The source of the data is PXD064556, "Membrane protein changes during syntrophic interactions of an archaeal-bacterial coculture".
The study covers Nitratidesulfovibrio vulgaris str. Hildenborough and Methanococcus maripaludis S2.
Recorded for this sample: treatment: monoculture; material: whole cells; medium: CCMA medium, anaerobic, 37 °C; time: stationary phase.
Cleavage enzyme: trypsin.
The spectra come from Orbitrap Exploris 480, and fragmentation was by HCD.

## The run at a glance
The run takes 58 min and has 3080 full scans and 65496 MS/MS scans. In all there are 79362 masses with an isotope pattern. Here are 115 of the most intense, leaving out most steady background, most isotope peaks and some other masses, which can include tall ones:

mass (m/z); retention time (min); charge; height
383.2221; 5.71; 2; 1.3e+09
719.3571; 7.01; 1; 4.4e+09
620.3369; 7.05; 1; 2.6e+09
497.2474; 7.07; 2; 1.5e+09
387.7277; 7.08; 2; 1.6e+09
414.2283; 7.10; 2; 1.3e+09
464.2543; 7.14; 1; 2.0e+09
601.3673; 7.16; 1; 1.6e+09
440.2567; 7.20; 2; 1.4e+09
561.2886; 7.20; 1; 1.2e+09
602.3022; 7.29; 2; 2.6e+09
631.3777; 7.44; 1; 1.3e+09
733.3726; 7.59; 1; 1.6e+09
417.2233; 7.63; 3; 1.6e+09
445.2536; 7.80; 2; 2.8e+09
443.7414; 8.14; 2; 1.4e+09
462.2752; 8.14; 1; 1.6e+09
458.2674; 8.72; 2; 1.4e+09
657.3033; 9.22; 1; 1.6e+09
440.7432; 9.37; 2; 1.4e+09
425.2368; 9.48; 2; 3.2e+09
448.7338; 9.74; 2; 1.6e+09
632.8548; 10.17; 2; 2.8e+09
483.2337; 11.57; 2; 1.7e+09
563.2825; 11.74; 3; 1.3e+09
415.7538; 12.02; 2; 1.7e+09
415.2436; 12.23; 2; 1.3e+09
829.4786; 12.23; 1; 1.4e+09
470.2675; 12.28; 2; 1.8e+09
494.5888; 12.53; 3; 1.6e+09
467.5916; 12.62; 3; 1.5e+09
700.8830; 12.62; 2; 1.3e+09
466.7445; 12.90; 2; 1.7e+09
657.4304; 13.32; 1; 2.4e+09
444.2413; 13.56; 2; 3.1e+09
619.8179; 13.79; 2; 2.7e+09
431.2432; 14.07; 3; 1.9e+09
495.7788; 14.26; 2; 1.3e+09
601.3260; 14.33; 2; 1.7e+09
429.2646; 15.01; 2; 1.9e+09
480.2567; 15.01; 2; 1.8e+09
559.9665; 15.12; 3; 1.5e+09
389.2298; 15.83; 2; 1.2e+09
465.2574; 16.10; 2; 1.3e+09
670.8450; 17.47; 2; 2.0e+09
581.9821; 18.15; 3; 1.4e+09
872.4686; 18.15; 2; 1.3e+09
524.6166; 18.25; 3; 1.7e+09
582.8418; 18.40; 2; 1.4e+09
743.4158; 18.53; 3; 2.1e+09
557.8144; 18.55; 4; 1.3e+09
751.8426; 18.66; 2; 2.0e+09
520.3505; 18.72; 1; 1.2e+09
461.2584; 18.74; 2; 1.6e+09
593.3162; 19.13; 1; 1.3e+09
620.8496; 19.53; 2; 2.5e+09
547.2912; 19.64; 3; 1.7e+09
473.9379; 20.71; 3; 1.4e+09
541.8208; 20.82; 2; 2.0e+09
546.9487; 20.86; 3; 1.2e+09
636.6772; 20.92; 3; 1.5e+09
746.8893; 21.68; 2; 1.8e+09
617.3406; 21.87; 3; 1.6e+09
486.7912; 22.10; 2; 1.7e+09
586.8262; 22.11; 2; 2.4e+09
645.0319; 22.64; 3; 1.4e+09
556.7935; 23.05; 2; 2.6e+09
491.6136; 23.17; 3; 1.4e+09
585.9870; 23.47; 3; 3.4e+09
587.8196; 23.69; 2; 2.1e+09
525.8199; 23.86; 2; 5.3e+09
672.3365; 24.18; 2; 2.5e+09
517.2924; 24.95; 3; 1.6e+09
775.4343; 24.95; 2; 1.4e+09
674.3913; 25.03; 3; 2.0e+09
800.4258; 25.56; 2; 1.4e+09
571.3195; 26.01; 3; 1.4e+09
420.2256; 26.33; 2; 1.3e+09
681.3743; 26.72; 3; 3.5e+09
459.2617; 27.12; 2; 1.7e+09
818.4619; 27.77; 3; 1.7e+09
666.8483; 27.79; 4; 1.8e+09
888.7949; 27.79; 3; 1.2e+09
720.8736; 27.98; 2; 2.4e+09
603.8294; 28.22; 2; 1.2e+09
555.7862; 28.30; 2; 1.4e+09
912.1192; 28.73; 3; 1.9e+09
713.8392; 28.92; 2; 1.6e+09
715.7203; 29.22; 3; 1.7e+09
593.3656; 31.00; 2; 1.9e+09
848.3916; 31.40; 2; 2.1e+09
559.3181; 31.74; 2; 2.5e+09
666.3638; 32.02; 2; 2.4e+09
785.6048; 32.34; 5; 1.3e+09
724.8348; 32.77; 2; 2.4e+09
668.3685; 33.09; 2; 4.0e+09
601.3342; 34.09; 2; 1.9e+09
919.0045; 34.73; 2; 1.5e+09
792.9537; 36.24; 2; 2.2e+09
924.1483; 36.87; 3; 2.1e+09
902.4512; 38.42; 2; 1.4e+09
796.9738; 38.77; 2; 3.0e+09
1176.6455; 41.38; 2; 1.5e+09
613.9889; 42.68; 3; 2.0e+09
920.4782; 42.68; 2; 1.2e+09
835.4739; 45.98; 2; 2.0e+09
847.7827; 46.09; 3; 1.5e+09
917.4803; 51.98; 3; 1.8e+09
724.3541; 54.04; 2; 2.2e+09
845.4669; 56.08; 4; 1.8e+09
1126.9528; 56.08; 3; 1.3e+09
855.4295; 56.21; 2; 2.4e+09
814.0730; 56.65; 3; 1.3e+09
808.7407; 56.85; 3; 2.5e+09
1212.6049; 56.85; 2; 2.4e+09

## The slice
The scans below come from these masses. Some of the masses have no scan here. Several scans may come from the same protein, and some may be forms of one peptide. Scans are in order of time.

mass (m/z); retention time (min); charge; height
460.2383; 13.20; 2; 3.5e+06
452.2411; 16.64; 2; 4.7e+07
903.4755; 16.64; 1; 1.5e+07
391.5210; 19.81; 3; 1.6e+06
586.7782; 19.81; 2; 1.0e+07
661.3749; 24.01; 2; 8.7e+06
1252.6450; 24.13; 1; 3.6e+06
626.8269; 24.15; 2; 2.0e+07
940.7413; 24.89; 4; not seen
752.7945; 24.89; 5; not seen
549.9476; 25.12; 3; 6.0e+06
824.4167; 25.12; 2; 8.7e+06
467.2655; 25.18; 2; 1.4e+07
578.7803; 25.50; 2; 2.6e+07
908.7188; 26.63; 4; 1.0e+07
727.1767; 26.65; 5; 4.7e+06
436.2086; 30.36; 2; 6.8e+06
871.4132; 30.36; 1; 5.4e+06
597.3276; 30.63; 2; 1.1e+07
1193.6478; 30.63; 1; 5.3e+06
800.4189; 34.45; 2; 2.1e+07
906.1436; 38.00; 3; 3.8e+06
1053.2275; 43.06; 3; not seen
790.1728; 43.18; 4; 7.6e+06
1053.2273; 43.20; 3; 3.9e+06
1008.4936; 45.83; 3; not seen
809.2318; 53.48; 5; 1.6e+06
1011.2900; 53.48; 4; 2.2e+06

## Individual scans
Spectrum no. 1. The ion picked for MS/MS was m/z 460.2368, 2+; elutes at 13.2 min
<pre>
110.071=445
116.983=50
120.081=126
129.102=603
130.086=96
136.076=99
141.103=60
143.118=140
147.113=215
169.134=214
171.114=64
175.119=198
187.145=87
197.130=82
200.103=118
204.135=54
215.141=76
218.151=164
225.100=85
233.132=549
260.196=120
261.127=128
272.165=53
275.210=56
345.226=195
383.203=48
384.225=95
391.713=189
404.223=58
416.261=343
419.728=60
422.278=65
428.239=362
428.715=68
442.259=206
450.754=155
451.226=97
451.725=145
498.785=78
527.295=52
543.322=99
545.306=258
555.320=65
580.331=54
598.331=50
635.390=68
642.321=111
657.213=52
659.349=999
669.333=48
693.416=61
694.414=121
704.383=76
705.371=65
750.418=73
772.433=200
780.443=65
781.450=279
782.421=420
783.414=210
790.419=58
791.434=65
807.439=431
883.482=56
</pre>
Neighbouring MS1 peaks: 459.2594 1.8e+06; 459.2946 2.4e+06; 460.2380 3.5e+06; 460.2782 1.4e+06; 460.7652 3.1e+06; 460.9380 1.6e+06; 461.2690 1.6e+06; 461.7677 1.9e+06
Ion assignments: y1 (175.119); y3 (345.226); y4 (416.261); y5 (545.306); y6 (659.349); y7 (772.433); b2 (261.127); y5-H2O (527.295); y6-NH3 (642.321); b2-CH4SO (197.130); a2 (233.132); p-CH4SO++ (428.239); p-NH3++ (451.725)
Candidate peptides:
1. M[Oxidation]LNEAGLR (prob. 0.99)
Protein: 5-amino-6-(D-ribitylamino)uracil--L-tyrosine 4-hydroxyphenyl transferase 2 (cofH2, Q6M160)

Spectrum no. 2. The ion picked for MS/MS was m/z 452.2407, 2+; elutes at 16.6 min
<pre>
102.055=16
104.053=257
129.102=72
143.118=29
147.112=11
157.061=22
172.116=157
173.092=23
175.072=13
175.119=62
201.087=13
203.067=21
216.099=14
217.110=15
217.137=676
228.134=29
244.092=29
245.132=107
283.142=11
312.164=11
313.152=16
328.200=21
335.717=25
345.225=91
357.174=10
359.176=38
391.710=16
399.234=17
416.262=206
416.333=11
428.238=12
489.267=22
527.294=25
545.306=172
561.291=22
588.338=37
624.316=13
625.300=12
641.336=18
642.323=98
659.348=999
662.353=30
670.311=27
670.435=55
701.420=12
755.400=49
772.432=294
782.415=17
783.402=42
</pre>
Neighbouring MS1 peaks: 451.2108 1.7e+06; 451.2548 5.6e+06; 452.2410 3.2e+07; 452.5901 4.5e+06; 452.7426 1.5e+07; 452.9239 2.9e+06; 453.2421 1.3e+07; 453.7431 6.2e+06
Relative to scan 1, the neutral mass is about 15.99 Da lighter. Shared peaks include that scan's y1, y3, y4, y5, y6 and y7. Shifted by that mass: scan 1's b2 to 245.132.
Ion assignments: y1 (175.119); y3 (345.225); y4 (416.262); y5 (545.306); y6 (659.348); y7 (772.432); b2 (245.132); b3 (359.176); y3-NH3 (328.200); y4-NH3 (399.234); y5-H2O (527.294); y6-H2O (641.336); y6-NH3 (642.323); y7-NH3 (755.400); a2 (217.137); internal EA-CO (173.092); internal EA (201.087); internal NE-CO (216.099); internal LN (228.134); internal NE (244.092); imm E (102.055); imm M (104.053)
Candidate peptides:
1. MLNEAGLR (prob. 0.99)
Protein: 5-amino-6-(D-ribitylamino)uracil--L-tyrosine 4-hydroxyphenyl transferase 2 (cofH2, Q6M160)

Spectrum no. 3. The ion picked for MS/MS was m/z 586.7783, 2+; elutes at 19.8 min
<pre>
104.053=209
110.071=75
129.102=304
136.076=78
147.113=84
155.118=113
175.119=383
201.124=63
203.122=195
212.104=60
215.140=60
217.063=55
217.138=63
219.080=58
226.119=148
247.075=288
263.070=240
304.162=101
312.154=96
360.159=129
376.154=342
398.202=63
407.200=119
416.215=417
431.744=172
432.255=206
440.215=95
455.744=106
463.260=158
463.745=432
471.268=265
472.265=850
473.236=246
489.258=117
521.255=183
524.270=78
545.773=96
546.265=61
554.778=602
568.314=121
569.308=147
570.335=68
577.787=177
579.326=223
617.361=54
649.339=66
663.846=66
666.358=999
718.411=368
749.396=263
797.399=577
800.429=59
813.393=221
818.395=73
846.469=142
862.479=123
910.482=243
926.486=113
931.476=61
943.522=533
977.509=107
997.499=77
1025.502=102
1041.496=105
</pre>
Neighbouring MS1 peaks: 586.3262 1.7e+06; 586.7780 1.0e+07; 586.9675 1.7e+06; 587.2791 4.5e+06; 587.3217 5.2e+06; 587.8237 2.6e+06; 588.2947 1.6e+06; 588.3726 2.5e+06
Ion assignments: y1 (175.119); y2 (304.162); y3 (432.255); y4 (579.326); y5 (666.358); y6 (813.393); y6++ (407.200); y7 (926.486); y7++ (463.745); y8 (1041.496); y8++ (521.255); b2 (247.075); b3 (360.159); y6-CH4SO (749.396); y7-CH4SO (862.479); y7-CH4SO++ (431.744); y8-CH4SO (977.509); y8-CH4SO++ (489.258); a2 (219.080); p-CH4SO++ (554.778); internal DLM[Oxidation] (376.154); imm M (104.053)
Candidate peptides:
1. MDLM[Oxidation]SFKER (prob. 0.85)
2. M[Oxidation]DLMSFKER (prob. 0.10)
Localization is not certain.
Protein: 5-amino-6-(D-ribitylamino)uracil--L-tyrosine 4-hydroxyphenyl transferase 2 (cofH2, Q6M160)

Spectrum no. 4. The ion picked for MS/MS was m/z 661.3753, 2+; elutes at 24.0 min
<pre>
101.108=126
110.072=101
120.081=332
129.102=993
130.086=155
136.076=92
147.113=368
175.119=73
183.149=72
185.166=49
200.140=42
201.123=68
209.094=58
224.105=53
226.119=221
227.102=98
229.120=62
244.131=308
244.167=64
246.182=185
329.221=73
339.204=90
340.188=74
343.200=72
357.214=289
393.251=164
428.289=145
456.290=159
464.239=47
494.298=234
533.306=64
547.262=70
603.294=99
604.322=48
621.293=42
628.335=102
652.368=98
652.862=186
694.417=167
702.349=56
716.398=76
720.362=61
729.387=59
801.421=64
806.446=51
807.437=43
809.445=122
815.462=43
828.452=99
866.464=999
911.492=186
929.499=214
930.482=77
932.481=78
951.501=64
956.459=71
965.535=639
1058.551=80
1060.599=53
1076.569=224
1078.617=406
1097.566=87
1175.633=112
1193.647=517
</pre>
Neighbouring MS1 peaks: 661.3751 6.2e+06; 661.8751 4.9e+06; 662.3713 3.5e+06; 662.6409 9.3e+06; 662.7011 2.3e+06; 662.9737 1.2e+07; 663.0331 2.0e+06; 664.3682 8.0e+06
Ion assignments: y1 (147.113); y2 (246.182); y3 (393.251); y4 (494.298); y6 (694.417); y7 (809.445); y8 (866.464); y9 (965.535); y10 (1078.617); y11 (1193.647); b2 (244.131); b3 (357.214); b4 (456.290); b6 (628.335); b7 (729.387); b8 (828.452); b9 (929.499); b10 (1076.569); b11 (1175.633); y1-H2O (129.102); y1-NH3 (130.086); y10-H2O (1060.599); b2-H2O (226.119); b2-NH3 (227.102); b3-H2O (339.204); b3-NH3 (340.188); b9-H2O (911.492); b10-H2O (1058.551); a1 (101.108); a3 (329.221); a4 (428.289); p-H2O++ (652.368); p-NH3++ (652.862); internal TV (201.123); internal DI (229.120); imm F (120.081)
Candidate peptides:
1. KDIVGDTVTFVK (prob. 0.99)
Protein: 5-amino-6-(D-ribitylamino)uracil--L-tyrosine 4-hydroxyphenyl transferase 2 (cofH2, Q6M160)

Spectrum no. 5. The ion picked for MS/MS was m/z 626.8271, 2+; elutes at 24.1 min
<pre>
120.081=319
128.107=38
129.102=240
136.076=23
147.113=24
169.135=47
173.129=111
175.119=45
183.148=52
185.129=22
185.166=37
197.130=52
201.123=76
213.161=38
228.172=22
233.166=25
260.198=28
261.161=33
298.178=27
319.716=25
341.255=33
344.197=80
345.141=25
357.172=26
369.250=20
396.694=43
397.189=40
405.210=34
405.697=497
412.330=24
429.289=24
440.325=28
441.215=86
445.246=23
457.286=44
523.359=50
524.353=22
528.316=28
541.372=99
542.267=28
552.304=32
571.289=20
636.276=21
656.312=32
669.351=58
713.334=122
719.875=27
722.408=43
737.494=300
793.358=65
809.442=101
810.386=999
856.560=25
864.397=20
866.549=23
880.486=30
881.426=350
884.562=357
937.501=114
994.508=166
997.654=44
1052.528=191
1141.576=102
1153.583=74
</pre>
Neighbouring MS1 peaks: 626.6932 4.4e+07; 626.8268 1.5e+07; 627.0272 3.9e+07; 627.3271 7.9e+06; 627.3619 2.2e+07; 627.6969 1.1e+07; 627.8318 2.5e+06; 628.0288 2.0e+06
Ion assignments: y1 (147.113); y2 (260.198); y4 (552.304); y6 (722.408); y7 (809.442); y8 (880.486); y9 (937.501); y10 (1052.528); y11 (1153.583); b2 (201.123); y1-H2O (129.102); a2 (173.129); imm Y (136.076)
Candidate peptides:
1. VTDGASGLYELK (prob. 0.90)
Protein: 5-amino-6-(D-ribitylamino)uracil--L-tyrosine 4-hydroxyphenyl transferase 2 (cofH2, Q6M160)
Probably mixed in: KVIVTPVFLAPGNHTER, charge 3, m/z 626.69; its peaks: y1 (175.119); b2 (228.172); b3 (341.255); y3 (405.210); b4 (440.325); b5 (541.372); y4 (542.267); y5 (656.312); y6 (713.334); b7 (737.494); y7 (810.386); y8 (881.426); b8 (884.562); y9 (994.508); y10 (1141.576)

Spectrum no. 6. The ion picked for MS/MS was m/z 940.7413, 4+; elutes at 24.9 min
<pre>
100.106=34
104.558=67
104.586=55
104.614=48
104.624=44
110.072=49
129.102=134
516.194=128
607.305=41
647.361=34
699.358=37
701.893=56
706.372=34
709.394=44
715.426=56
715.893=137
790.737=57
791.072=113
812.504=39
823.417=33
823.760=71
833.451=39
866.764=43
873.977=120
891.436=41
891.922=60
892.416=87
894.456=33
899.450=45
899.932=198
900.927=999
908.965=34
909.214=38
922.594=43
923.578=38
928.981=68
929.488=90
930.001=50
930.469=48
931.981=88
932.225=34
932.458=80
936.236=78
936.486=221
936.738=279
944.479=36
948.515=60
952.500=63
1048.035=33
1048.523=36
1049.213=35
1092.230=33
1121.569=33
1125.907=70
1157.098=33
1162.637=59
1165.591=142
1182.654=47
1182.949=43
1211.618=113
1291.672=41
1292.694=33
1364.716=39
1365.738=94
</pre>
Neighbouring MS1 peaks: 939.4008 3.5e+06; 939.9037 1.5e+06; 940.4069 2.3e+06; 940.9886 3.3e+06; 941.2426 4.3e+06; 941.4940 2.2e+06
Ion assignments: y6 (607.305); y7 (706.372); y9 (948.515); y11 (1162.637); y12 (1291.672); y15++ (833.451); y17++ (952.500); y21++ (1165.591); y26+++ (944.479); b13++ (647.361); b14++ (715.893); b18++ (928.981); b20++ (1048.035); b21++ (1121.569); b22+++ (790.737); b23+++ (823.760); b24+++ (866.764); y1-H2O (129.102); p-H2O++++ (936.236); p-NH3++++ (936.486); imm H (110.072); b22+++ M+1 (791.072); b18++ M+1 (929.488); p-NH3++++ M+1 (936.738)
Candidate peptides:
1. KSGLTEVTIHGGIHPDVDTHFQVETINKVNSATSK (prob. 0.90)
Protein: 5-amino-6-(D-ribitylamino)uracil--L-tyrosine 4-hydroxyphenyl transferase 2 (cofH2, Q6M160)

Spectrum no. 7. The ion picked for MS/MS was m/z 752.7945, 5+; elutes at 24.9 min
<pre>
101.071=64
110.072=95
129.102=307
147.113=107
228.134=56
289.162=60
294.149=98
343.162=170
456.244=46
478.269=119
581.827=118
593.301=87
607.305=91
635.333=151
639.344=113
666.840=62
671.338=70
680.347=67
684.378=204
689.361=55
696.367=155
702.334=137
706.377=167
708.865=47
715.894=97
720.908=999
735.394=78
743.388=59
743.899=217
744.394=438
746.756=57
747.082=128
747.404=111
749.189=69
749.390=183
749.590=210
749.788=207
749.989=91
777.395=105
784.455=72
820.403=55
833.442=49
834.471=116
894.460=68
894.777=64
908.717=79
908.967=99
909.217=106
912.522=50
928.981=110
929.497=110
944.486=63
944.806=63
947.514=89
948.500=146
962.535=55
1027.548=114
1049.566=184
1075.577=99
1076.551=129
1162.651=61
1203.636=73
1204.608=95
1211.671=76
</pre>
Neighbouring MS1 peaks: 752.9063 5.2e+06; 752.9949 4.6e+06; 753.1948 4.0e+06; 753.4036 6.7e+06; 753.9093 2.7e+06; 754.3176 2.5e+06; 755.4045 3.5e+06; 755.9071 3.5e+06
Same neutral mass as scan 6, at another charge and at about the same time. Shared peaks include that scan's b14++, b18++, y6, y7, y9, y11, y15++ and y26+++.
Ion assignments: y1 (147.113); y6 (607.305); y7 (706.377); y8 (834.471); y9 (948.500); y11 (1162.651); y11++ (581.827); y15++ (833.442); y17+++ (635.333); y21+++ (777.395); y26+++ (944.486); b14++ (715.894); b18++ (928.981); y1-H2O (129.102); b10-NH3 (1049.566); p-H2O^5 (749.189); p-NH3^5 (749.390); imm Q (101.071); imm H (110.072); p-NH3^5 M+1 (749.590); p-NH3^5 M+2 (749.788); p-NH3^5 M+3 (749.989)
Candidate peptides:
1. KSGLTEVTIHGGIHPDVDTHFQVETINKVNSATSK (prob. 0.90)
Protein: 5-amino-6-(D-ribitylamino)uracil--L-tyrosine 4-hydroxyphenyl transferase 2 (cofH2, Q6M160)
Probably mixed in: INDLSQKLDALM[Oxidation]K, charge 2, m/z 752.91; its peaks: b2 (228.134); y2 (294.149); b3 (343.162); b4 (456.244); y4 (478.269); y5 (593.301); b6 (671.338); b8 (912.522); y8 (962.535); b9 (1027.548); b11 (1211.671)

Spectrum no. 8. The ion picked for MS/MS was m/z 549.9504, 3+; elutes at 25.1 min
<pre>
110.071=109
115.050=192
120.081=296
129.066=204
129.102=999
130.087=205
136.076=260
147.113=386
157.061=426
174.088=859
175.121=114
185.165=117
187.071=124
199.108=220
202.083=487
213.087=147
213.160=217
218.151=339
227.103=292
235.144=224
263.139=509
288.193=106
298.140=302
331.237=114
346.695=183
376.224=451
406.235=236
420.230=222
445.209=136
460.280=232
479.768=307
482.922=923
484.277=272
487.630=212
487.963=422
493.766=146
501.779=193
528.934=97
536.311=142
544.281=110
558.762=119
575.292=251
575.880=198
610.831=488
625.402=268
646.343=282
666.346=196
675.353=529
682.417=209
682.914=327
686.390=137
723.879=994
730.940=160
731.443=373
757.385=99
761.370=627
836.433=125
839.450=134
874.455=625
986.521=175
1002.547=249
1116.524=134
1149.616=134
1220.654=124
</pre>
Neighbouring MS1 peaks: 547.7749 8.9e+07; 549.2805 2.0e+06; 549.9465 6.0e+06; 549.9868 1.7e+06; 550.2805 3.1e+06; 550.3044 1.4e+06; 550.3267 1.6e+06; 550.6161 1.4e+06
Ion assignments: y1 (147.113); y2 (218.151); y3 (331.237); y4 (460.280); y6 (646.343); y7 (761.370); y8 (874.455); y9 (1002.547); y9++ (501.779); y10 (1149.616); y11 (1220.654); y11++ (610.831); y12++ (675.353); y13++ (723.879); y13+++ (482.922); b2 (202.083); y1-H2O (129.102); y1-NH3 (130.087); y12-H2O++ (666.346); a2 (174.088); internal DA (187.071); internal PE-CO (199.108); internal PE (227.103); internal PEA (298.140); internal PEAF (445.209); internal PEAFKL (686.390); imm F (120.081)
Candidate peptides:
1. NSPEAFKLDADEIAK (prob. 0.99)
Protein: 5-amino-6-(D-ribitylamino)uracil--L-tyrosine 4-hydroxyphenyl transferase 2 (cofH2, Q6M160)

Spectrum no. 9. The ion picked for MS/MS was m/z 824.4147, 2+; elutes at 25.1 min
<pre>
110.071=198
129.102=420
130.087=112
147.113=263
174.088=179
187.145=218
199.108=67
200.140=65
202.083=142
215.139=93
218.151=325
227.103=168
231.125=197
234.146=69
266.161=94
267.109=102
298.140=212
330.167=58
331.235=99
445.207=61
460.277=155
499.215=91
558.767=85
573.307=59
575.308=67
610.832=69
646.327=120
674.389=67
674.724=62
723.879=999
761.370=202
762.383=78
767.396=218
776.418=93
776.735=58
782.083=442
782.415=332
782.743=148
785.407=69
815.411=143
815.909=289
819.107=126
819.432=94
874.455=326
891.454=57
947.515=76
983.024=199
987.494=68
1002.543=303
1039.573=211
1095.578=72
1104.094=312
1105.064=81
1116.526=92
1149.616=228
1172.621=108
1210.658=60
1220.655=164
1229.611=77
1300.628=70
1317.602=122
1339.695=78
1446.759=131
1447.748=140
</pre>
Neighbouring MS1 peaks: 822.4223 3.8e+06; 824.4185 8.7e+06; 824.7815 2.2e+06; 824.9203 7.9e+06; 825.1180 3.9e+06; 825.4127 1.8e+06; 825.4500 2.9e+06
Same neutral mass as scan 8, in a different charge state and at about the same time. Shared peaks include scan 8's y4, y7, y8, y9, y10, y11, y11++ and y13++.
Ion assignments: y1 (147.113); y2 (218.151); y3 (331.235); y4 (460.277); y5 (575.308); y7 (761.370); y8 (874.455); y9 (1002.543); y10 (1149.616); y11 (1220.655); y11++ (610.832); y13 (1446.759); y13++ (723.879); y14++ (767.396); b2 (202.083); b5 (499.215); b12 (1317.602); y1-H2O (129.102); y1-NH3 (130.087); y2-H2O (200.140); a2 (174.088); p-H2O++ (815.411); p-NH3++ (815.909); internal PE-CO (199.108); internal PE (227.103); internal PEA (298.140); internal PEAF (445.207); internal PEAFK (573.307)
Candidate peptides:
1. NSPEAFKLDADEIAK (prob. 0.99)
Protein: 5-amino-6-(D-ribitylamino)uracil--L-tyrosine 4-hydroxyphenyl transferase 2 (cofH2, Q6M160)

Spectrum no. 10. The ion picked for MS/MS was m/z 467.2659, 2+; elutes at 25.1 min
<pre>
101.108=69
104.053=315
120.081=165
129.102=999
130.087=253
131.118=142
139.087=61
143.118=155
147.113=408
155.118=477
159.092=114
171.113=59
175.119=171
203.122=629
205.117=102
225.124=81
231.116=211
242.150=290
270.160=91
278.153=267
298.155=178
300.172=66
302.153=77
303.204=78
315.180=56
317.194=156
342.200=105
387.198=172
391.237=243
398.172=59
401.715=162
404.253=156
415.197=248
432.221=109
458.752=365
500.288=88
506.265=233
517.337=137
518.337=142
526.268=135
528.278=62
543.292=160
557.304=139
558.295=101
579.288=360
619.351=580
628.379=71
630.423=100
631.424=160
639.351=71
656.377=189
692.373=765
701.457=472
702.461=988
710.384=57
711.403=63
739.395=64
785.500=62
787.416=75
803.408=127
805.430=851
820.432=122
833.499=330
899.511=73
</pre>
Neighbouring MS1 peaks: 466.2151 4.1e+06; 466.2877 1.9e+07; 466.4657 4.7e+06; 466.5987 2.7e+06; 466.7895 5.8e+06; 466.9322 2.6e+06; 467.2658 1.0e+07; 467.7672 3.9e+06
Ion assignments: y1 (147.113); y2 (278.153); y3 (391.237); y4 (506.265); y5 (619.351); y6 (805.430); b2 (315.180); b4 (543.292); b5 (656.377); b6 (787.416); y1-H2O (129.102); y1-NH3 (130.087); b2-NH3 (298.155); b4-NH3 (526.268); b5-NH3 (639.351); a1 (101.108); a5 (628.379); p-NH3++ (458.752); internal IDI (342.200); internal WID (415.197); internal WIDI (528.278); imm M (104.053); imm W (159.092)
Candidate peptides:
1. KWIDIMK (prob. 0.99)
Protein: 5-amino-6-(D-ribitylamino)uracil--L-tyrosine 4-hydroxyphenyl transferase 2 (cofH2, Q6M160)
Probably mixed in: VMAIITGVK, charge 2, m/z 466.29; its peaks: b2 (231.116); b3 (302.153); y3 (303.204); y4 (404.253); y5 (517.337); y6 (630.423); y7 (701.457)

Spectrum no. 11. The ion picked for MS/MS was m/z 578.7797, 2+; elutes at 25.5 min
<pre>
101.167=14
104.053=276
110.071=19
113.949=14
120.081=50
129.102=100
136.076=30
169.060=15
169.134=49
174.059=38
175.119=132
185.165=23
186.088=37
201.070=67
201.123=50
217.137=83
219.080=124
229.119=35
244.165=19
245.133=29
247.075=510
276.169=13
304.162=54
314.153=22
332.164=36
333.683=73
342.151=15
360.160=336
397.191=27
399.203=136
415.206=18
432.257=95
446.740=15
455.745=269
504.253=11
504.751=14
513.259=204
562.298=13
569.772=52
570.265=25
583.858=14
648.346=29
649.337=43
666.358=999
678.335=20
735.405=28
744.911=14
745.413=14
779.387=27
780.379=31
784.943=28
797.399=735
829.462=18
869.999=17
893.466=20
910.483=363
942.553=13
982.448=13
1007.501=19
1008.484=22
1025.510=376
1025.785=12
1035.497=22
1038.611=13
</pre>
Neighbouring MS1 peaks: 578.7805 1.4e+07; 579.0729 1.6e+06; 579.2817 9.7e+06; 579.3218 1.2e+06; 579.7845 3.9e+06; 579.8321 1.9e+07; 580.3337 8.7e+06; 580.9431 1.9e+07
Compared with scan 3, the neutral mass is about 16.00 Da lighter. Shared peaks include that scan's b2, b3, y1, y2, y3 and y5. Shifted by that mass, divided by the ion's charge: that scan's y6 to 797.399, y6++ to 399.203, y7 to 910.483, y7++ to 455.745, y8 to 1025.510.
Ion assignments: y1 (175.119); y2 (304.162); y3 (432.257); y5 (666.358); y5++ (333.683); y6 (797.399); y6++ (399.203); y7 (910.483); y7++ (455.745); y8 (1025.510); y8++ (513.259); b2 (247.075); b3 (360.160); b8 (982.448); y4-NH3 (562.298); y5-H2O (648.346); y5-NH3 (649.337); y6-H2O (779.387); y6-NH3 (780.379); y7-H2O++ (446.740); y8-H2O (1007.501); y8-NH3 (1008.484); y8-H2O++ (504.253); y8-NH3++ (504.751); b3-H2O (342.151); a2 (219.080); a3 (332.164); p-H2O++ (569.772); p-NH3++ (570.265); internal DL-CO (201.123); internal LM-CO (217.137); internal DL (229.119); internal LM (245.133); internal FK (276.169); imm M (104.053); imm F (120.081)
Candidate peptides:
1. MDLMSFKER (prob. 0.99)
Protein: 5-amino-6-(D-ribitylamino)uracil--L-tyrosine 4-hydroxyphenyl transferase 2 (cofH2, Q6M160)

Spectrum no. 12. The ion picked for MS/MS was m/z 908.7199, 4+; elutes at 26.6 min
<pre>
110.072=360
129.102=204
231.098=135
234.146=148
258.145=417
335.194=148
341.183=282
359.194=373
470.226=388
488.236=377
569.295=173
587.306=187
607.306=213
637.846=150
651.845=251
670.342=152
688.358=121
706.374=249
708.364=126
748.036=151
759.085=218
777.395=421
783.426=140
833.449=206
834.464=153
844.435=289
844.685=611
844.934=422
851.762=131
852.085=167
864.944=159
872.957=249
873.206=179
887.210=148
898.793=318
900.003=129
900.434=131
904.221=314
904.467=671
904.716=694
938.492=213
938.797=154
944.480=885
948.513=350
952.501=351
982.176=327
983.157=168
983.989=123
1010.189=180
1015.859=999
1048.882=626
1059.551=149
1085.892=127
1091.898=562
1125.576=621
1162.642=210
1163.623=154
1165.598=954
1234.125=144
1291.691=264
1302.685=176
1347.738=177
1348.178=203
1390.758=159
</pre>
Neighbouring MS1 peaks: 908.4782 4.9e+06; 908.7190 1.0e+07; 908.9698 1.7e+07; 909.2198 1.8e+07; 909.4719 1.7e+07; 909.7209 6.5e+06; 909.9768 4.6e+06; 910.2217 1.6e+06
Against scan 6, this peptide measures about 128.09 Da lighter. Shared peaks include scan 6's y7, y9, y11, y12, y15++, y17++, y21++ and y26+++. Moved by the same mass, divided by the ion's charge: scan 6's b14++ to 651.845 (b13++ here), b18++ to 864.944 (b17++ here), b20++ to 983.989 (b19++ here), b22+++ to 748.036 (b21+++ here).
Ion assignments: y2 (234.146); y3 (335.194); y6 (607.306); y7 (706.374); y8 (834.464); y9 (948.513); y11 (1162.642); y12 (1291.691); y13 (1390.758); y15++ (833.449); y17++ (952.501); y19++ (1059.551); y21++ (1165.598); y21+++ (777.395); y22++ (1234.125); y25+++ (898.793); y26+++ (944.480); y27+++ (982.176); y28+++ (1015.859); y29+++ (1048.882); y30+++ (1091.898); y31+++ (1125.576); y31++++ (844.435); b3 (258.145); b4 (359.194); b5 (488.236); b6 (587.306); b7 (688.358); b9 (938.492); b13 (1302.685); b13++ (651.845); b17++ (864.944); b19++ (983.989); b21+++ (748.036); y1-H2O (129.102); b4-H2O (341.183); b5-H2O (470.226); b6-H2O (569.295); b7-H2O (670.342); b8-H2O (783.426); p-H2O++++ (904.221); p-NH3++++ (904.467); internal TE (231.098); imm H (110.072); y31++++ M+1 (844.685); y31++++ M+2 (844.934); p-NH3++++ M+1 (904.716)
Candidate peptides:
1. SGLTEVTIHGGIHPDVDTHFQVETINKVNSATSK (prob. 0.99)
Protein: 5-amino-6-(D-ribitylamino)uracil--L-tyrosine 4-hydroxyphenyl transferase 2 (cofH2, Q6M160)

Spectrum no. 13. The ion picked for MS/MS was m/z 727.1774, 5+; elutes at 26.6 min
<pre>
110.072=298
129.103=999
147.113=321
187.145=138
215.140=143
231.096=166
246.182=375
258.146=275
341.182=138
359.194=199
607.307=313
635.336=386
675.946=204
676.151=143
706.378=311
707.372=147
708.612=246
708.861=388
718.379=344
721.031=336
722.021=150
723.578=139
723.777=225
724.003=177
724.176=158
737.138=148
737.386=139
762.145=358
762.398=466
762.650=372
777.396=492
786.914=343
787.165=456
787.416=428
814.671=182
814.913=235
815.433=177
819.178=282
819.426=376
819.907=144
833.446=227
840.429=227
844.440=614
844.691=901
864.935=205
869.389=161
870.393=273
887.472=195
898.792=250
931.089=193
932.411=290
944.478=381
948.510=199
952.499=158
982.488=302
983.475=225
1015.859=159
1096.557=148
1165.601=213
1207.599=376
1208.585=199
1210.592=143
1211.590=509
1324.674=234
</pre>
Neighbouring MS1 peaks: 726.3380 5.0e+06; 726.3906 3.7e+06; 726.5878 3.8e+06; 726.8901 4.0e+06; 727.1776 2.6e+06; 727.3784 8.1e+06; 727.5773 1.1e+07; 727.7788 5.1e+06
Same neutral mass as scan 12, in a different charge state and at about the same time. The peaks in common include scan 12's y7, y9, y15++, y17++, y21+++, y25+++, y26+++ and y28+++.
Ion assignments: y1 (147.113); y6 (607.307); y7 (706.378); y9 (948.510); y15++ (833.446); y17++ (952.499); y17+++ (635.336); y21+++ (777.396); y25+++ (898.792); y26+++ (944.478); y28+++ (1015.859); b3 (258.146); b4 (359.194); b17++ (864.935); y1-H2O (129.103); b4-H2O (341.182); p-H2O^5 (723.578); p-NH3^5 (723.777); imm H (110.072)
Candidate peptides:
1. SGLTEVTIHGGIHPDVDTHFQVETINKVNSATSK (prob. 0.90)
Protein: 5-amino-6-(D-ribitylamino)uracil--L-tyrosine 4-hydroxyphenyl transferase 2 (cofH2, Q6M160)

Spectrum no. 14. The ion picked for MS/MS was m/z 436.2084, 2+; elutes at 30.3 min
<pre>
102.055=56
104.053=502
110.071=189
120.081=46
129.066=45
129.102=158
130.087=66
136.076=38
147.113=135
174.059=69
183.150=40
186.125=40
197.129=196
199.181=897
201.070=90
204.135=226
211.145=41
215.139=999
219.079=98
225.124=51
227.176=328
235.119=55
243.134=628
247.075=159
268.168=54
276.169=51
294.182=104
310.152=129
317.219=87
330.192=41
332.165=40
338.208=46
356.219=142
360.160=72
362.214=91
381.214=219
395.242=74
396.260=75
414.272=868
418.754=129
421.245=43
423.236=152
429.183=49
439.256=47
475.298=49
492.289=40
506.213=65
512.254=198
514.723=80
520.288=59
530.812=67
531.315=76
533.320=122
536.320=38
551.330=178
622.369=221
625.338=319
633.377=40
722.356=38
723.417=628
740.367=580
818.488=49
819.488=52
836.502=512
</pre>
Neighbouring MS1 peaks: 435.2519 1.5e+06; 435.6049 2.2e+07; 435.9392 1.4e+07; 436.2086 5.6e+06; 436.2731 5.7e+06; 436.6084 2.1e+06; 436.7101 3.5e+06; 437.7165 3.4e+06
Compared with scan 11, the neutral mass is about 285.14 Da lighter. The peaks in common include scan 11's b2 and b3. Shifted by that mass: that scan's y3 to 147.113 (y1 here), y5 to 381.214 (y3 here), y6 to 512.254 (y4 here), y7 to 625.338 (y5 here), y8 to 740.367 (y6 here).
Ion assignments: y1 (147.113); y2 (294.182); y3 (381.214); y4 (512.254); y5 (625.338); y6 (740.367); b2 (247.075); b3 (360.160); y1-H2O (129.102); y1-NH3 (130.087); y2-H2O (276.169); y6-H2O (722.356); a2 (219.079); a3 (332.165); imm M (104.053); imm F (120.081)
Candidate peptides:
1. MDLMSFK (prob. 0.99)
Protein: 5-amino-6-(D-ribitylamino)uracil--L-tyrosine 4-hydroxyphenyl transferase 2 (cofH2, Q6M160) (or a close relative)
Probably mixed in: ILEILTAHPLGK, charge 3, m/z 435.60; its peaks: y2 (204.135); b2 (227.176); y3 (317.219); b3 (356.219); y4 (414.272); y5 (551.330); y6 (622.369); y7 (723.417); y8 (836.502)

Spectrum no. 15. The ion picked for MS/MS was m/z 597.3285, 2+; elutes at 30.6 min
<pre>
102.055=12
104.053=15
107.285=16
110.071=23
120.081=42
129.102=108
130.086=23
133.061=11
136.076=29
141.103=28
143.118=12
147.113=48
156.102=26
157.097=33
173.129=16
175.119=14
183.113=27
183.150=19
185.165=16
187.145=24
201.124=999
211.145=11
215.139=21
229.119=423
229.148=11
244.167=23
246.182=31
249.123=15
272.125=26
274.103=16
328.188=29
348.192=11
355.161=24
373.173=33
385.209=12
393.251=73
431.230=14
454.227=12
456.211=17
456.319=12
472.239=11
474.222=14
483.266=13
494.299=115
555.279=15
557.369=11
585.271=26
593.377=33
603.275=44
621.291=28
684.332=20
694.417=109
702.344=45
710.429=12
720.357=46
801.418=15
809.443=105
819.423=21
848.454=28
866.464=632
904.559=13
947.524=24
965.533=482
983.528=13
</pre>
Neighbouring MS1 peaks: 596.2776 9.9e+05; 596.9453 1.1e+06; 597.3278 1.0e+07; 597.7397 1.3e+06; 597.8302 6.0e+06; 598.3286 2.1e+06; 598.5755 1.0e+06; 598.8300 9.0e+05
Compared with scan 4, this peptide measures about 128.09 Da lighter. The peaks in common include that scan's y1, y2, y3, y4, y6, y7, y8 and y9. Moved by the same mass: scan 4's b3 to 229.119 (b2 here), b4 to 328.188 (b3 here).
Ion assignments: y1 (147.113); y2 (246.182); y3 (393.251); y4 (494.299); y6 (694.417); y7 (809.443); y8 (866.464); y9 (965.533); y9++ (483.266); b2 (229.119); b3 (328.188); b4 (385.209); y1-H2O (129.102); y1-NH3 (130.086); y8-H2O (848.454); y9-H2O (947.524); a2 (201.124); internal VG (157.097); internal TF (249.123); internal VGD (272.125); internal GDT (274.103); internal VTF (348.192); internal VGDT (373.173); imm F (120.081)
Candidate peptides:
1. DIVGDTVTFVK (prob. 0.99)
Protein: 5-amino-6-(D-ribitylamino)uracil--L-tyrosine 4-hydroxyphenyl transferase 2 (cofH2, Q6M160)

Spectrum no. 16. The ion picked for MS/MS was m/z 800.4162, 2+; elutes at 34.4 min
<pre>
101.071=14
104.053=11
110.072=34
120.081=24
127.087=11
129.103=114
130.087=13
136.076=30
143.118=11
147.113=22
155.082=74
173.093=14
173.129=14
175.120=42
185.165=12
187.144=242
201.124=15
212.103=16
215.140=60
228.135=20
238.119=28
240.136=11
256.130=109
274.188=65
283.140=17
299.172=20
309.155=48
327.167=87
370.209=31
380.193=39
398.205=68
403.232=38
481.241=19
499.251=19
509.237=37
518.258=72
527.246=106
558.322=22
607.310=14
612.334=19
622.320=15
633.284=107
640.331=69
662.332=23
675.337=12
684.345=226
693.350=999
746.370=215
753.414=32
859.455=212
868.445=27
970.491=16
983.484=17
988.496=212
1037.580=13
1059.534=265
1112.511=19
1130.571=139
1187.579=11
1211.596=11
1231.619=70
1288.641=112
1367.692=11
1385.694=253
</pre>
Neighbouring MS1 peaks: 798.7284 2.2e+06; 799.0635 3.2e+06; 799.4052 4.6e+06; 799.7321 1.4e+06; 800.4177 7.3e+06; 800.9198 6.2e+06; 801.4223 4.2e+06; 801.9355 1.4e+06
Ion assignments: y1 (175.120); y2 (274.188); y3 (403.232); y4 (518.258); y5 (633.284); y6 (746.370); y7 (859.455); y8 (988.496); y9 (1059.534); y10 (1130.571); y11 (1231.619); y12 (1288.641); y13 (1385.694); y13++ (693.350); b2 (215.140); b7 (612.334); y8-H2O (970.491); y11-H2O++ (607.310); y13-H2O (1367.692); y13-H2O++ (684.345); a2 (187.144); internal PG-CO (127.087); internal PG (155.082); internal TA (173.093); internal PGT-H2O (238.119); internal PGT (256.130); internal PGTA (327.167); internal PGTAA (398.205); internal PGTAAE (527.246)
Candidate peptides:
1. TIPGTAAEILDDEVR (prob. 0.99)
Protein: 5-amino-6-(D-ribitylamino)uracil--L-tyrosine 4-hydroxyphenyl transferase 2 (cofH2, Q6M160)

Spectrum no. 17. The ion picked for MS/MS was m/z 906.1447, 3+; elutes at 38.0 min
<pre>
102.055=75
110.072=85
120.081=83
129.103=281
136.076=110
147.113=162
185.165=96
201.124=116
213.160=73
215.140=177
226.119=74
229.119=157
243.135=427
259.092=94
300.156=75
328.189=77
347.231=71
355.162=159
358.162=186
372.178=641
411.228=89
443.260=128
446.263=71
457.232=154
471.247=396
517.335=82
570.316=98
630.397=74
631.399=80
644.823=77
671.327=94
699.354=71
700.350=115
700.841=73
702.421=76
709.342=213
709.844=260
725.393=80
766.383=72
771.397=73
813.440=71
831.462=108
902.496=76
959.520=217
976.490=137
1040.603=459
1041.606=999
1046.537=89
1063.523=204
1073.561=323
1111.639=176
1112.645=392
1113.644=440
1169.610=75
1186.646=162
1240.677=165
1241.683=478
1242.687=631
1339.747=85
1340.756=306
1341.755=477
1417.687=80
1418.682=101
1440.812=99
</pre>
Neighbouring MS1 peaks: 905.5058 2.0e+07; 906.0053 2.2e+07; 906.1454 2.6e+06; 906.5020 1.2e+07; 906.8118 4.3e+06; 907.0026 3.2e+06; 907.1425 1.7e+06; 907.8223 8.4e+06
Ion assignments: y1 (147.113); y3 (347.231); y5 (517.335); y7 (702.421); y8 (831.462); y9 (902.496); y10 (959.520); y11 (1073.561); y12 (1186.646); b9 (976.490); b10 (1063.523); b12++ (644.823); b13 (1417.687); b13++ (709.342); y1-H2O (129.103); y12-NH3 (1169.610); internal PQE (355.162); imm E (102.055); imm H (110.072); imm Y (136.076); b13++ M+1 (709.844); b13 M+1 (1418.682)
Candidate peptides:
1. LGGIYTHAYSPQEILNGAENAGLSIK (prob. 0.99)
Protein: 5-amino-6-(D-ribitylamino)uracil--L-tyrosine 4-hydroxyphenyl transferase 2 (cofH2, Q6M160)
Probably mixed in: IEEVVEAPEAIALEVAK, charge 2, m/z 905.51; its peaks: b2 (243.135); b3 (372.178); y4 (446.263); b4 (471.247); b5 (570.316); b6 (699.354); y10 (1040.603); y11 (1111.639); y12 (1240.677); y13 (1339.747)

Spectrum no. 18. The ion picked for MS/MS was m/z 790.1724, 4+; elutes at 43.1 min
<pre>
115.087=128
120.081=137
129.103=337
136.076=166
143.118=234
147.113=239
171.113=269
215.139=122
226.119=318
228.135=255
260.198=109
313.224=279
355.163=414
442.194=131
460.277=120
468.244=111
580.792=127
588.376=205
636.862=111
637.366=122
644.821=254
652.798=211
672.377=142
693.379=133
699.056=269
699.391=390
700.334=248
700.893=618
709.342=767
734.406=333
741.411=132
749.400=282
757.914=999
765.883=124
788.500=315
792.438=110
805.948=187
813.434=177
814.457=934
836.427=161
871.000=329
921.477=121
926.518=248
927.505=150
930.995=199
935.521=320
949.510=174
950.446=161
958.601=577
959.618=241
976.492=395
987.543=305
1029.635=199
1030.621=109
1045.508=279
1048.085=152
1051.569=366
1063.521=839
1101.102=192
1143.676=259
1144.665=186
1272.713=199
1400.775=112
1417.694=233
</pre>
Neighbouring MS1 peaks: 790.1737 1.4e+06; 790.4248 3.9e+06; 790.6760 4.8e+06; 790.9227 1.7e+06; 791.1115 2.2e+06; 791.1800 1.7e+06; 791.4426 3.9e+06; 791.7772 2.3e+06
Against scan 17, this peptide measures about 441.25 Da heavier. Shared peaks include that scan's b9, b10, b12++, b13, b13++ and y1. Shifted by that mass: that scan's y5 to 958.601 (y9 here), y7 to 1143.676 (y11 here), y8 to 1272.713 (y12 here), y10 to 1400.775 (y14 here).
Ion assignments: y1 (147.113); y2 (260.198); y4 (460.277); y5 (588.376); y9 (958.601); y10 (1029.635); y11 (1143.676); y12 (1272.713); y12++ (636.862); y13++ (672.377); y14 (1400.775); y14++ (700.893); y15++ (757.914); y16++ (814.457); y17++ (871.000); y18++ (935.521); y20++ (1048.085); y20+++ (699.056); b2 (171.113); b3 (228.135); b8 (813.434); b9 (976.492); b10 (1063.521); b11++ (580.792); b12++ (644.821); b13 (1417.694); b13++ (709.342); b14++ (765.883); y1-H2O (129.103); y3-H2O (313.224); y15-NH3++ (749.400); y16-NH3++ (805.948); y18-H2O++ (926.518); b10-H2O (1045.508); b13-H2O++ (700.334); a2 (143.118); internal PQ (226.119); internal PQE (355.163); internal SPQE (442.194); internal PQEI (468.244); imm Y (136.076); y12++ M+1 (637.366); y20+++ M+1 (699.391)
Candidate peptides:
1. LGGIYTHAYSPQEILNGAENAGLSIKEALK (prob. 0.99)
Protein: 5-amino-6-(D-ribitylamino)uracil--L-tyrosine 4-hydroxyphenyl transferase 2 (cofH2, Q6M160)

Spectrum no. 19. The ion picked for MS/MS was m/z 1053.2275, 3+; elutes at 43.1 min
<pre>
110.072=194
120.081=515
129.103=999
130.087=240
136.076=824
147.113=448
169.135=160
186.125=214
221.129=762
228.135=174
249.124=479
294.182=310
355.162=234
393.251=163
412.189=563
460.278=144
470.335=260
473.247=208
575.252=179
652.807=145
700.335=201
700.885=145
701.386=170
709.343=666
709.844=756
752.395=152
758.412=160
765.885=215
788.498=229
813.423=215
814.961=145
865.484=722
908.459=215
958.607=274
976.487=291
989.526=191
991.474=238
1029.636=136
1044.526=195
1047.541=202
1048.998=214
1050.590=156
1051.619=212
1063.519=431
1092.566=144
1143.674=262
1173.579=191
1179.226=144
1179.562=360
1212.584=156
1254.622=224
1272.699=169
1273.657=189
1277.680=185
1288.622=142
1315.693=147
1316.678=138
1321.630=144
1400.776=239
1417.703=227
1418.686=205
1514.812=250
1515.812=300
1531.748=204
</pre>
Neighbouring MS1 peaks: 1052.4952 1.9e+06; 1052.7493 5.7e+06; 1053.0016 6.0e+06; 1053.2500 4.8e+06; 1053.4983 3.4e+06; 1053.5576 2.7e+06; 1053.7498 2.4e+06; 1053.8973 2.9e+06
Same neutral mass as scan 18, in a different charge state and at about the same time. The peaks in common include scan 18's y1, y4, y9, y10, y11, y12, y14 and y14++.
Ion assignments: y1 (147.113); y4 (460.278); y7 (788.498); y9 (958.607); y10 (1029.636); y11 (1143.674); y12 (1272.699); y14 (1400.776); y14++ (700.885); y15 (1514.812); b3 (228.135); b8 (813.423); b9 (976.487); b10 (1063.519); b12 (1288.622); b13 (1417.703); b13++ (709.343); b14++ (765.885); y1-H2O (129.103); y1-NH3 (130.087); b13-H2O++ (700.335); p-NH3+++ (1047.541); internal PQE (355.162); imm H (110.072); imm Y (136.076); y14++ M+1 (701.386); b13++ M+1 (709.844); y15 M+1 (1515.812)
Candidate peptides:
1. LGGIYTHAYSPQEILNGAENAGLSIKEALK (prob. 0.99)
Protein: 5-amino-6-(D-ribitylamino)uracil--L-tyrosine 4-hydroxyphenyl transferase 2 (cofH2, Q6M160)

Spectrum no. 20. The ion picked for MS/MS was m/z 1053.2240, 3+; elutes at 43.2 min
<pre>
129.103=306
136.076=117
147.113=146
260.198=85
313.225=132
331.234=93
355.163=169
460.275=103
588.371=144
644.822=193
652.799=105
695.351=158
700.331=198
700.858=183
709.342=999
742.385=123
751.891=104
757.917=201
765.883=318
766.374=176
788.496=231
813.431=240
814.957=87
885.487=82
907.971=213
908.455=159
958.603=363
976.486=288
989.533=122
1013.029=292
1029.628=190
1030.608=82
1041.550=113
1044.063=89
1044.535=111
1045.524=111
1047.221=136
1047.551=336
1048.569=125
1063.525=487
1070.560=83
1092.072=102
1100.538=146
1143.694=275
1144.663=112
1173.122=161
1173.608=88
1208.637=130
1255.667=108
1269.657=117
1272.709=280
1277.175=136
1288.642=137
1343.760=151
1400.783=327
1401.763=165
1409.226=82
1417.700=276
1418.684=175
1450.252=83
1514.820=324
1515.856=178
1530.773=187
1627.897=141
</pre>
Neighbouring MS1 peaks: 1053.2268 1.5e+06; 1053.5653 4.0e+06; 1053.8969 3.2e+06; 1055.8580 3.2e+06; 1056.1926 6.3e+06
Same neutral mass as scan 18, at another charge and at about the same time. The peaks in common include that scan's y4, y5, y9, y10, y11, y12, y14 and y15++.
Ion assignments: y1 (147.113); y2 (260.198); y3 (331.234); y4 (460.275); y5 (588.371); y7 (788.496); y9 (958.603); y10 (1029.628); y11 (1143.694); y12 (1272.709); y13 (1343.760); y14 (1400.783); y15 (1514.820); y15++ (757.917); y16 (1627.897); y22++ (1173.122); y23++ (1208.637); y24++ (1277.175); y26++ (1409.226); b7 (742.385); b8 (813.431); b9 (976.486); b10 (1063.525); b12 (1288.642); b12++ (644.822); b13 (1417.700); b13++ (709.342); b14 (1530.773); b14++ (765.883); b17++ (907.971); b21++ (1100.538); y1-H2O (129.103); y3-H2O (313.225); y12-NH3 (1255.667); b10-H2O (1045.524); b13-H2O++ (700.331); p-H2O+++ (1047.221); p-NH3+++ (1047.551); internal PQE (355.163); imm Y (136.076)
Candidate peptides:
1. LGGIYTHAYSPQEILNGAENAGLSIKEALK (prob. 0.99)
Protein: 5-amino-6-(D-ribitylamino)uracil--L-tyrosine 4-hydroxyphenyl transferase 2 (cofH2, Q6M160)

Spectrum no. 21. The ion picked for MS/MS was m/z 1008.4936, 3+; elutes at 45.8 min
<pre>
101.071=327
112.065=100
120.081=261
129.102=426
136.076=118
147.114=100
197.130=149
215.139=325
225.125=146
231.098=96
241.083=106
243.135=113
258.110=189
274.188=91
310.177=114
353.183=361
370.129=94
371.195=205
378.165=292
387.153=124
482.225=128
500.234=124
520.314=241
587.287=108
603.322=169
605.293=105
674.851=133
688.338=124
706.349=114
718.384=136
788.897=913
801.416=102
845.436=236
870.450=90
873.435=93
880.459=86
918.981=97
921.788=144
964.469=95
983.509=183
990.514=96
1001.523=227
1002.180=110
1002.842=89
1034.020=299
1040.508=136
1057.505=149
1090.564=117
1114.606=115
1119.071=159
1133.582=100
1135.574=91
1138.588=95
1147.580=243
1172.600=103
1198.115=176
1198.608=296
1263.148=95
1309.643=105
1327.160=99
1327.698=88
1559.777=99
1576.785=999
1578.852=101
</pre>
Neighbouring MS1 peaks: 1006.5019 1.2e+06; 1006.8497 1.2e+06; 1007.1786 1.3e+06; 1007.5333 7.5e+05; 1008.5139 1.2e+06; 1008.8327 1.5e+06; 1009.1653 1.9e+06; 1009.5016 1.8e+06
Ion assignments: y1 (147.114); y2 (310.177); y4 (520.314); y8 (1001.523); y9 (1114.606); y11++ (674.851); y13 (1576.785); y13++ (788.897); y14++ (845.436); y15++ (918.981); y16++ (983.509); y17++ (1034.020); y18++ (1090.564); y19++ (1119.071); y20++ (1147.580); y21++ (1198.115); y23++ (1327.160); b2 (243.135); b3 (371.195); b4 (500.234); y1-H2O (129.102); y6-NH3 (718.384); y13-NH3 (1559.777); y20-H2O++ (1138.588); b2-H2O (225.125); b3-H2O (353.183); b4-H2O (482.225); b10-H2O (1040.508); a2 (215.139); internal ET (231.098); internal QE (258.110); internal TEF (378.165); internal QEE (387.153); imm Q (101.071); imm F (120.081); imm Y (136.076); y21++ M+1 (1198.608)
Candidate peptides:
1. ELQEETGGITEFIPMSFLHENTPLYK (prob. 0.50)
2. EIQEETGGITEFIPMSFLHENTPLYK (prob. 0.50)
The sequence fits with Ile and with Leu.
Protein: 5-amino-6-(D-ribitylamino)uracil--L-tyrosine 4-hydroxyphenyl transferase 2 (cofH2, Q6M160)

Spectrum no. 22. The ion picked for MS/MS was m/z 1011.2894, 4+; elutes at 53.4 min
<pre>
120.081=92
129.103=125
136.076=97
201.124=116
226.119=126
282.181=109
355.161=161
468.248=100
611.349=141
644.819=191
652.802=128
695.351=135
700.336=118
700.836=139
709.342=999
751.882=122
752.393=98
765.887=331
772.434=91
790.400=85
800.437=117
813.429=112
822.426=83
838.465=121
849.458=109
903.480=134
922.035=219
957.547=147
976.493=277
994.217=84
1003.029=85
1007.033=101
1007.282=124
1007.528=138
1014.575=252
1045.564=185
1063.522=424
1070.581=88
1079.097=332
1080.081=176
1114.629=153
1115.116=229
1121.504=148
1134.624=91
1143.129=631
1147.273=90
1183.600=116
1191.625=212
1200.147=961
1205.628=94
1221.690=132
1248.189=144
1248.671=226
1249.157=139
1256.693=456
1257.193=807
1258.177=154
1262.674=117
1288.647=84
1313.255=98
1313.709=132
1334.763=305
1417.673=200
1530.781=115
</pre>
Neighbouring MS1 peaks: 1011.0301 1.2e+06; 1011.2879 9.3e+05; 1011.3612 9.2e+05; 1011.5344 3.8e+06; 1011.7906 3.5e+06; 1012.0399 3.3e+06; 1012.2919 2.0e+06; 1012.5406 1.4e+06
Relative to scan 19, the neutral mass is about 884.47 Da heavier. Recurring here: that scan's b8, b9, b10, b12, b13, b13++ and b14++. Shifted by that mass, divided by the ion's charge: scan 19's y14++ to 1143.129 (y22++ here).
Ion assignments: y7 (772.434); y8 (903.480); y17++ (922.035); y18++ (957.547); y19++ (1014.575); y20++ (1079.097); y21++ (1114.629); y22++ (1143.129); y23++ (1200.147); y23+++ (800.437); y24++ (1256.693); y25++ (1313.255); b8 (813.429); b9 (976.493); b10 (1063.522); b12 (1288.647); b12++ (644.819); b13 (1417.673); b13++ (709.342); b14 (1530.781); b14++ (765.887); b15++ (822.426); y20-NH3++ (1070.581); y22-NH3++ (1134.624); y23-NH3++ (1191.625); y24-NH3++ (1248.189); b13-H2O++ (700.336); b13-NH3++ (700.836); p-NH3++++ (1007.033); internal LS (201.124); internal PQ (226.119); internal PQE (355.161); internal PQEI (468.248); imm Y (136.076); p-NH3++++ M+1 (1007.282); p-NH3++++ M+2 (1007.528); y24++ M+1 (1257.193)
Candidate peptides:
1. LGGIYTHAYSPQEILNGAENAGLSIKEALKMLNEAGLR (prob. 0.90)
Protein: 5-amino-6-(D-ribitylamino)uracil--L-tyrosine 4-hydroxyphenyl transferase 2 (cofH2, Q6M160)

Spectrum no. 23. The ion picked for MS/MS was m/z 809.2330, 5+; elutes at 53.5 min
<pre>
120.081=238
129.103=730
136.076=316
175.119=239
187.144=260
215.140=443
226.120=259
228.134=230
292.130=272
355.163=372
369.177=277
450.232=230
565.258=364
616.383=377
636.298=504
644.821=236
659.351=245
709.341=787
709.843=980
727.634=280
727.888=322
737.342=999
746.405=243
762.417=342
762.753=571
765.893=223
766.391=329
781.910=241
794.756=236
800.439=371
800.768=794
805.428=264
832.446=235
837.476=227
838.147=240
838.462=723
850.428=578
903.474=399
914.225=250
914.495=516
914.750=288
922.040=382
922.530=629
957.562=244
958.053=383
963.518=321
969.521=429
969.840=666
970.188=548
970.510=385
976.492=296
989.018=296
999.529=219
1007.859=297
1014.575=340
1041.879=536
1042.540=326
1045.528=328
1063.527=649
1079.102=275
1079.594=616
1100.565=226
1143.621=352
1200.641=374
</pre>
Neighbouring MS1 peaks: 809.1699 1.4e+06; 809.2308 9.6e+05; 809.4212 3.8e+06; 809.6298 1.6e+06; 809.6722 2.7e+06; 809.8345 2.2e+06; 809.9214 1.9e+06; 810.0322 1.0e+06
Same neutral mass as scan 22, at another charge and at about the same time. The peaks in common include scan 22's b13++, b14++, y8, y17++, y18++, y19++, y20++ and y23+++.
Ion assignments: y1 (175.119); y6 (659.351); y8 (903.474); y17++ (922.040); y18++ (957.562); y19++ (1014.575); y20++ (1079.102); y22+++ (762.417); y23+++ (800.439); b3 (228.134); b9 (976.492); b10 (1063.527); b12++ (644.821); b13++ (709.341); b14++ (765.893); b10-H2O (1045.528); b12-NH3++ (636.298); internal PQE (355.163); imm Y (136.076); b13++ M+1 (709.843); y22+++ M+1 (762.753); b14++ M+1 (766.391); y23+++ M+1 (800.768); y20++ M+1 (1079.594)
Candidate peptides:
1. LGGIYTHAYSPQEILNGAENAGLSIKEALKMLNEAGLR (prob. 0.90)
Protein: 5-amino-6-(D-ribitylamino)uracil--L-tyrosine 4-hydroxyphenyl transferase 2 (cofH2, Q6M160)
Probably mixed in: EASVYTGITIAEYFRDQGLGVLLTADSTSR, charge 4, m/z 809.17; its peaks: y4 (450.232); y5 (565.258); y7 (737.342); y8 (850.428); y9 (963.518)

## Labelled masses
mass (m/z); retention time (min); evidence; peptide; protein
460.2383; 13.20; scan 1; M[Oxidation]LNEAGLR; cofH2
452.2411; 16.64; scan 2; MLNEAGLR; cofH2
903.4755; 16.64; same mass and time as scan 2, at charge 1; MLNEAGLR; cofH2
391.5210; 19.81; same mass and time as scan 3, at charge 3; MDLM[Oxidation]SFKER (site uncertain); cofH2
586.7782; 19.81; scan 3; MDLM[Oxidation]SFKER (site uncertain); cofH2
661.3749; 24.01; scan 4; KDIVGDTVTFVK; cofH2
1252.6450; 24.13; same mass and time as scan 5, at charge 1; VTDGASGLYELK; cofH2
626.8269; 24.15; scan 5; VTDGASGLYELK; cofH2
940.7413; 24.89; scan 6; KSGLTEVTIHGGIHPDVDTHFQVETINKVNSATSK; cofH2
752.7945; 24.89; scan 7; KSGLTEVTIHGGIHPDVDTHFQVETINKVNSATSK; cofH2
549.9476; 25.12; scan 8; NSPEAFKLDADEIAK; cofH2
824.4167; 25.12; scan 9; NSPEAFKLDADEIAK; cofH2
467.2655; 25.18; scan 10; KWIDIMK; cofH2
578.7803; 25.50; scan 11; MDLMSFKER; cofH2
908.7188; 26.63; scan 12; SGLTEVTIHGGIHPDVDTHFQVETINKVNSATSK; cofH2
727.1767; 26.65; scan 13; SGLTEVTIHGGIHPDVDTHFQVETINKVNSATSK; cofH2
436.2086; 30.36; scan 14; MDLMSFK; cofH2 (or a close relative)
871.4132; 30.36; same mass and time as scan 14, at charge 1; MDLMSFK; cofH2 (or a close relative)
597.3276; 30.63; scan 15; DIVGDTVTFVK; cofH2
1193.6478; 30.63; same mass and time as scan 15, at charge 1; DIVGDTVTFVK; cofH2
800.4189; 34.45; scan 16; TIPGTAAEILDDEVR; cofH2
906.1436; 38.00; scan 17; LGGIYTHAYSPQEILNGAENAGLSIK; cofH2
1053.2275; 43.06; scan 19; LGGIYTHAYSPQEILNGAENAGLSIKEALK; cofH2
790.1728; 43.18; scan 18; LGGIYTHAYSPQEILNGAENAGLSIKEALK; cofH2
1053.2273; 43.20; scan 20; LGGIYTHAYSPQEILNGAENAGLSIKEALK; cofH2
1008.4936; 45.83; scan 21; ELQEETGGITEFIPMSFLHENTPLYK (I or L uncertain); cofH2
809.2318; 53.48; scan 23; LGGIYTHAYSPQEILNGAENAGLSIKEALKMLNEAGLR; cofH2
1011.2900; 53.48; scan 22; LGGIYTHAYSPQEILNGAENAGLSIKEALKMLNEAGLR; cofH2

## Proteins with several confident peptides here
- Scans 1, 2, 3, 4, 5, 6, 7, 8, 9, 10, 11, 12, 13, 14, 15, 16, 17, 18, 19, 20, 21, 22 and 23: 15 peptides of 5-amino-6-(D-ribitylamino)uracil--L-tyrosine 4-hydroxyphenyl transferase 2 (cofH2, Q6M160). These scans cover residues 1-9, 38-49, 73-87, 94-181, 193-199, 232-257 and 261-272 of its 358 residues. 1 of the peptides could also come from a close relative.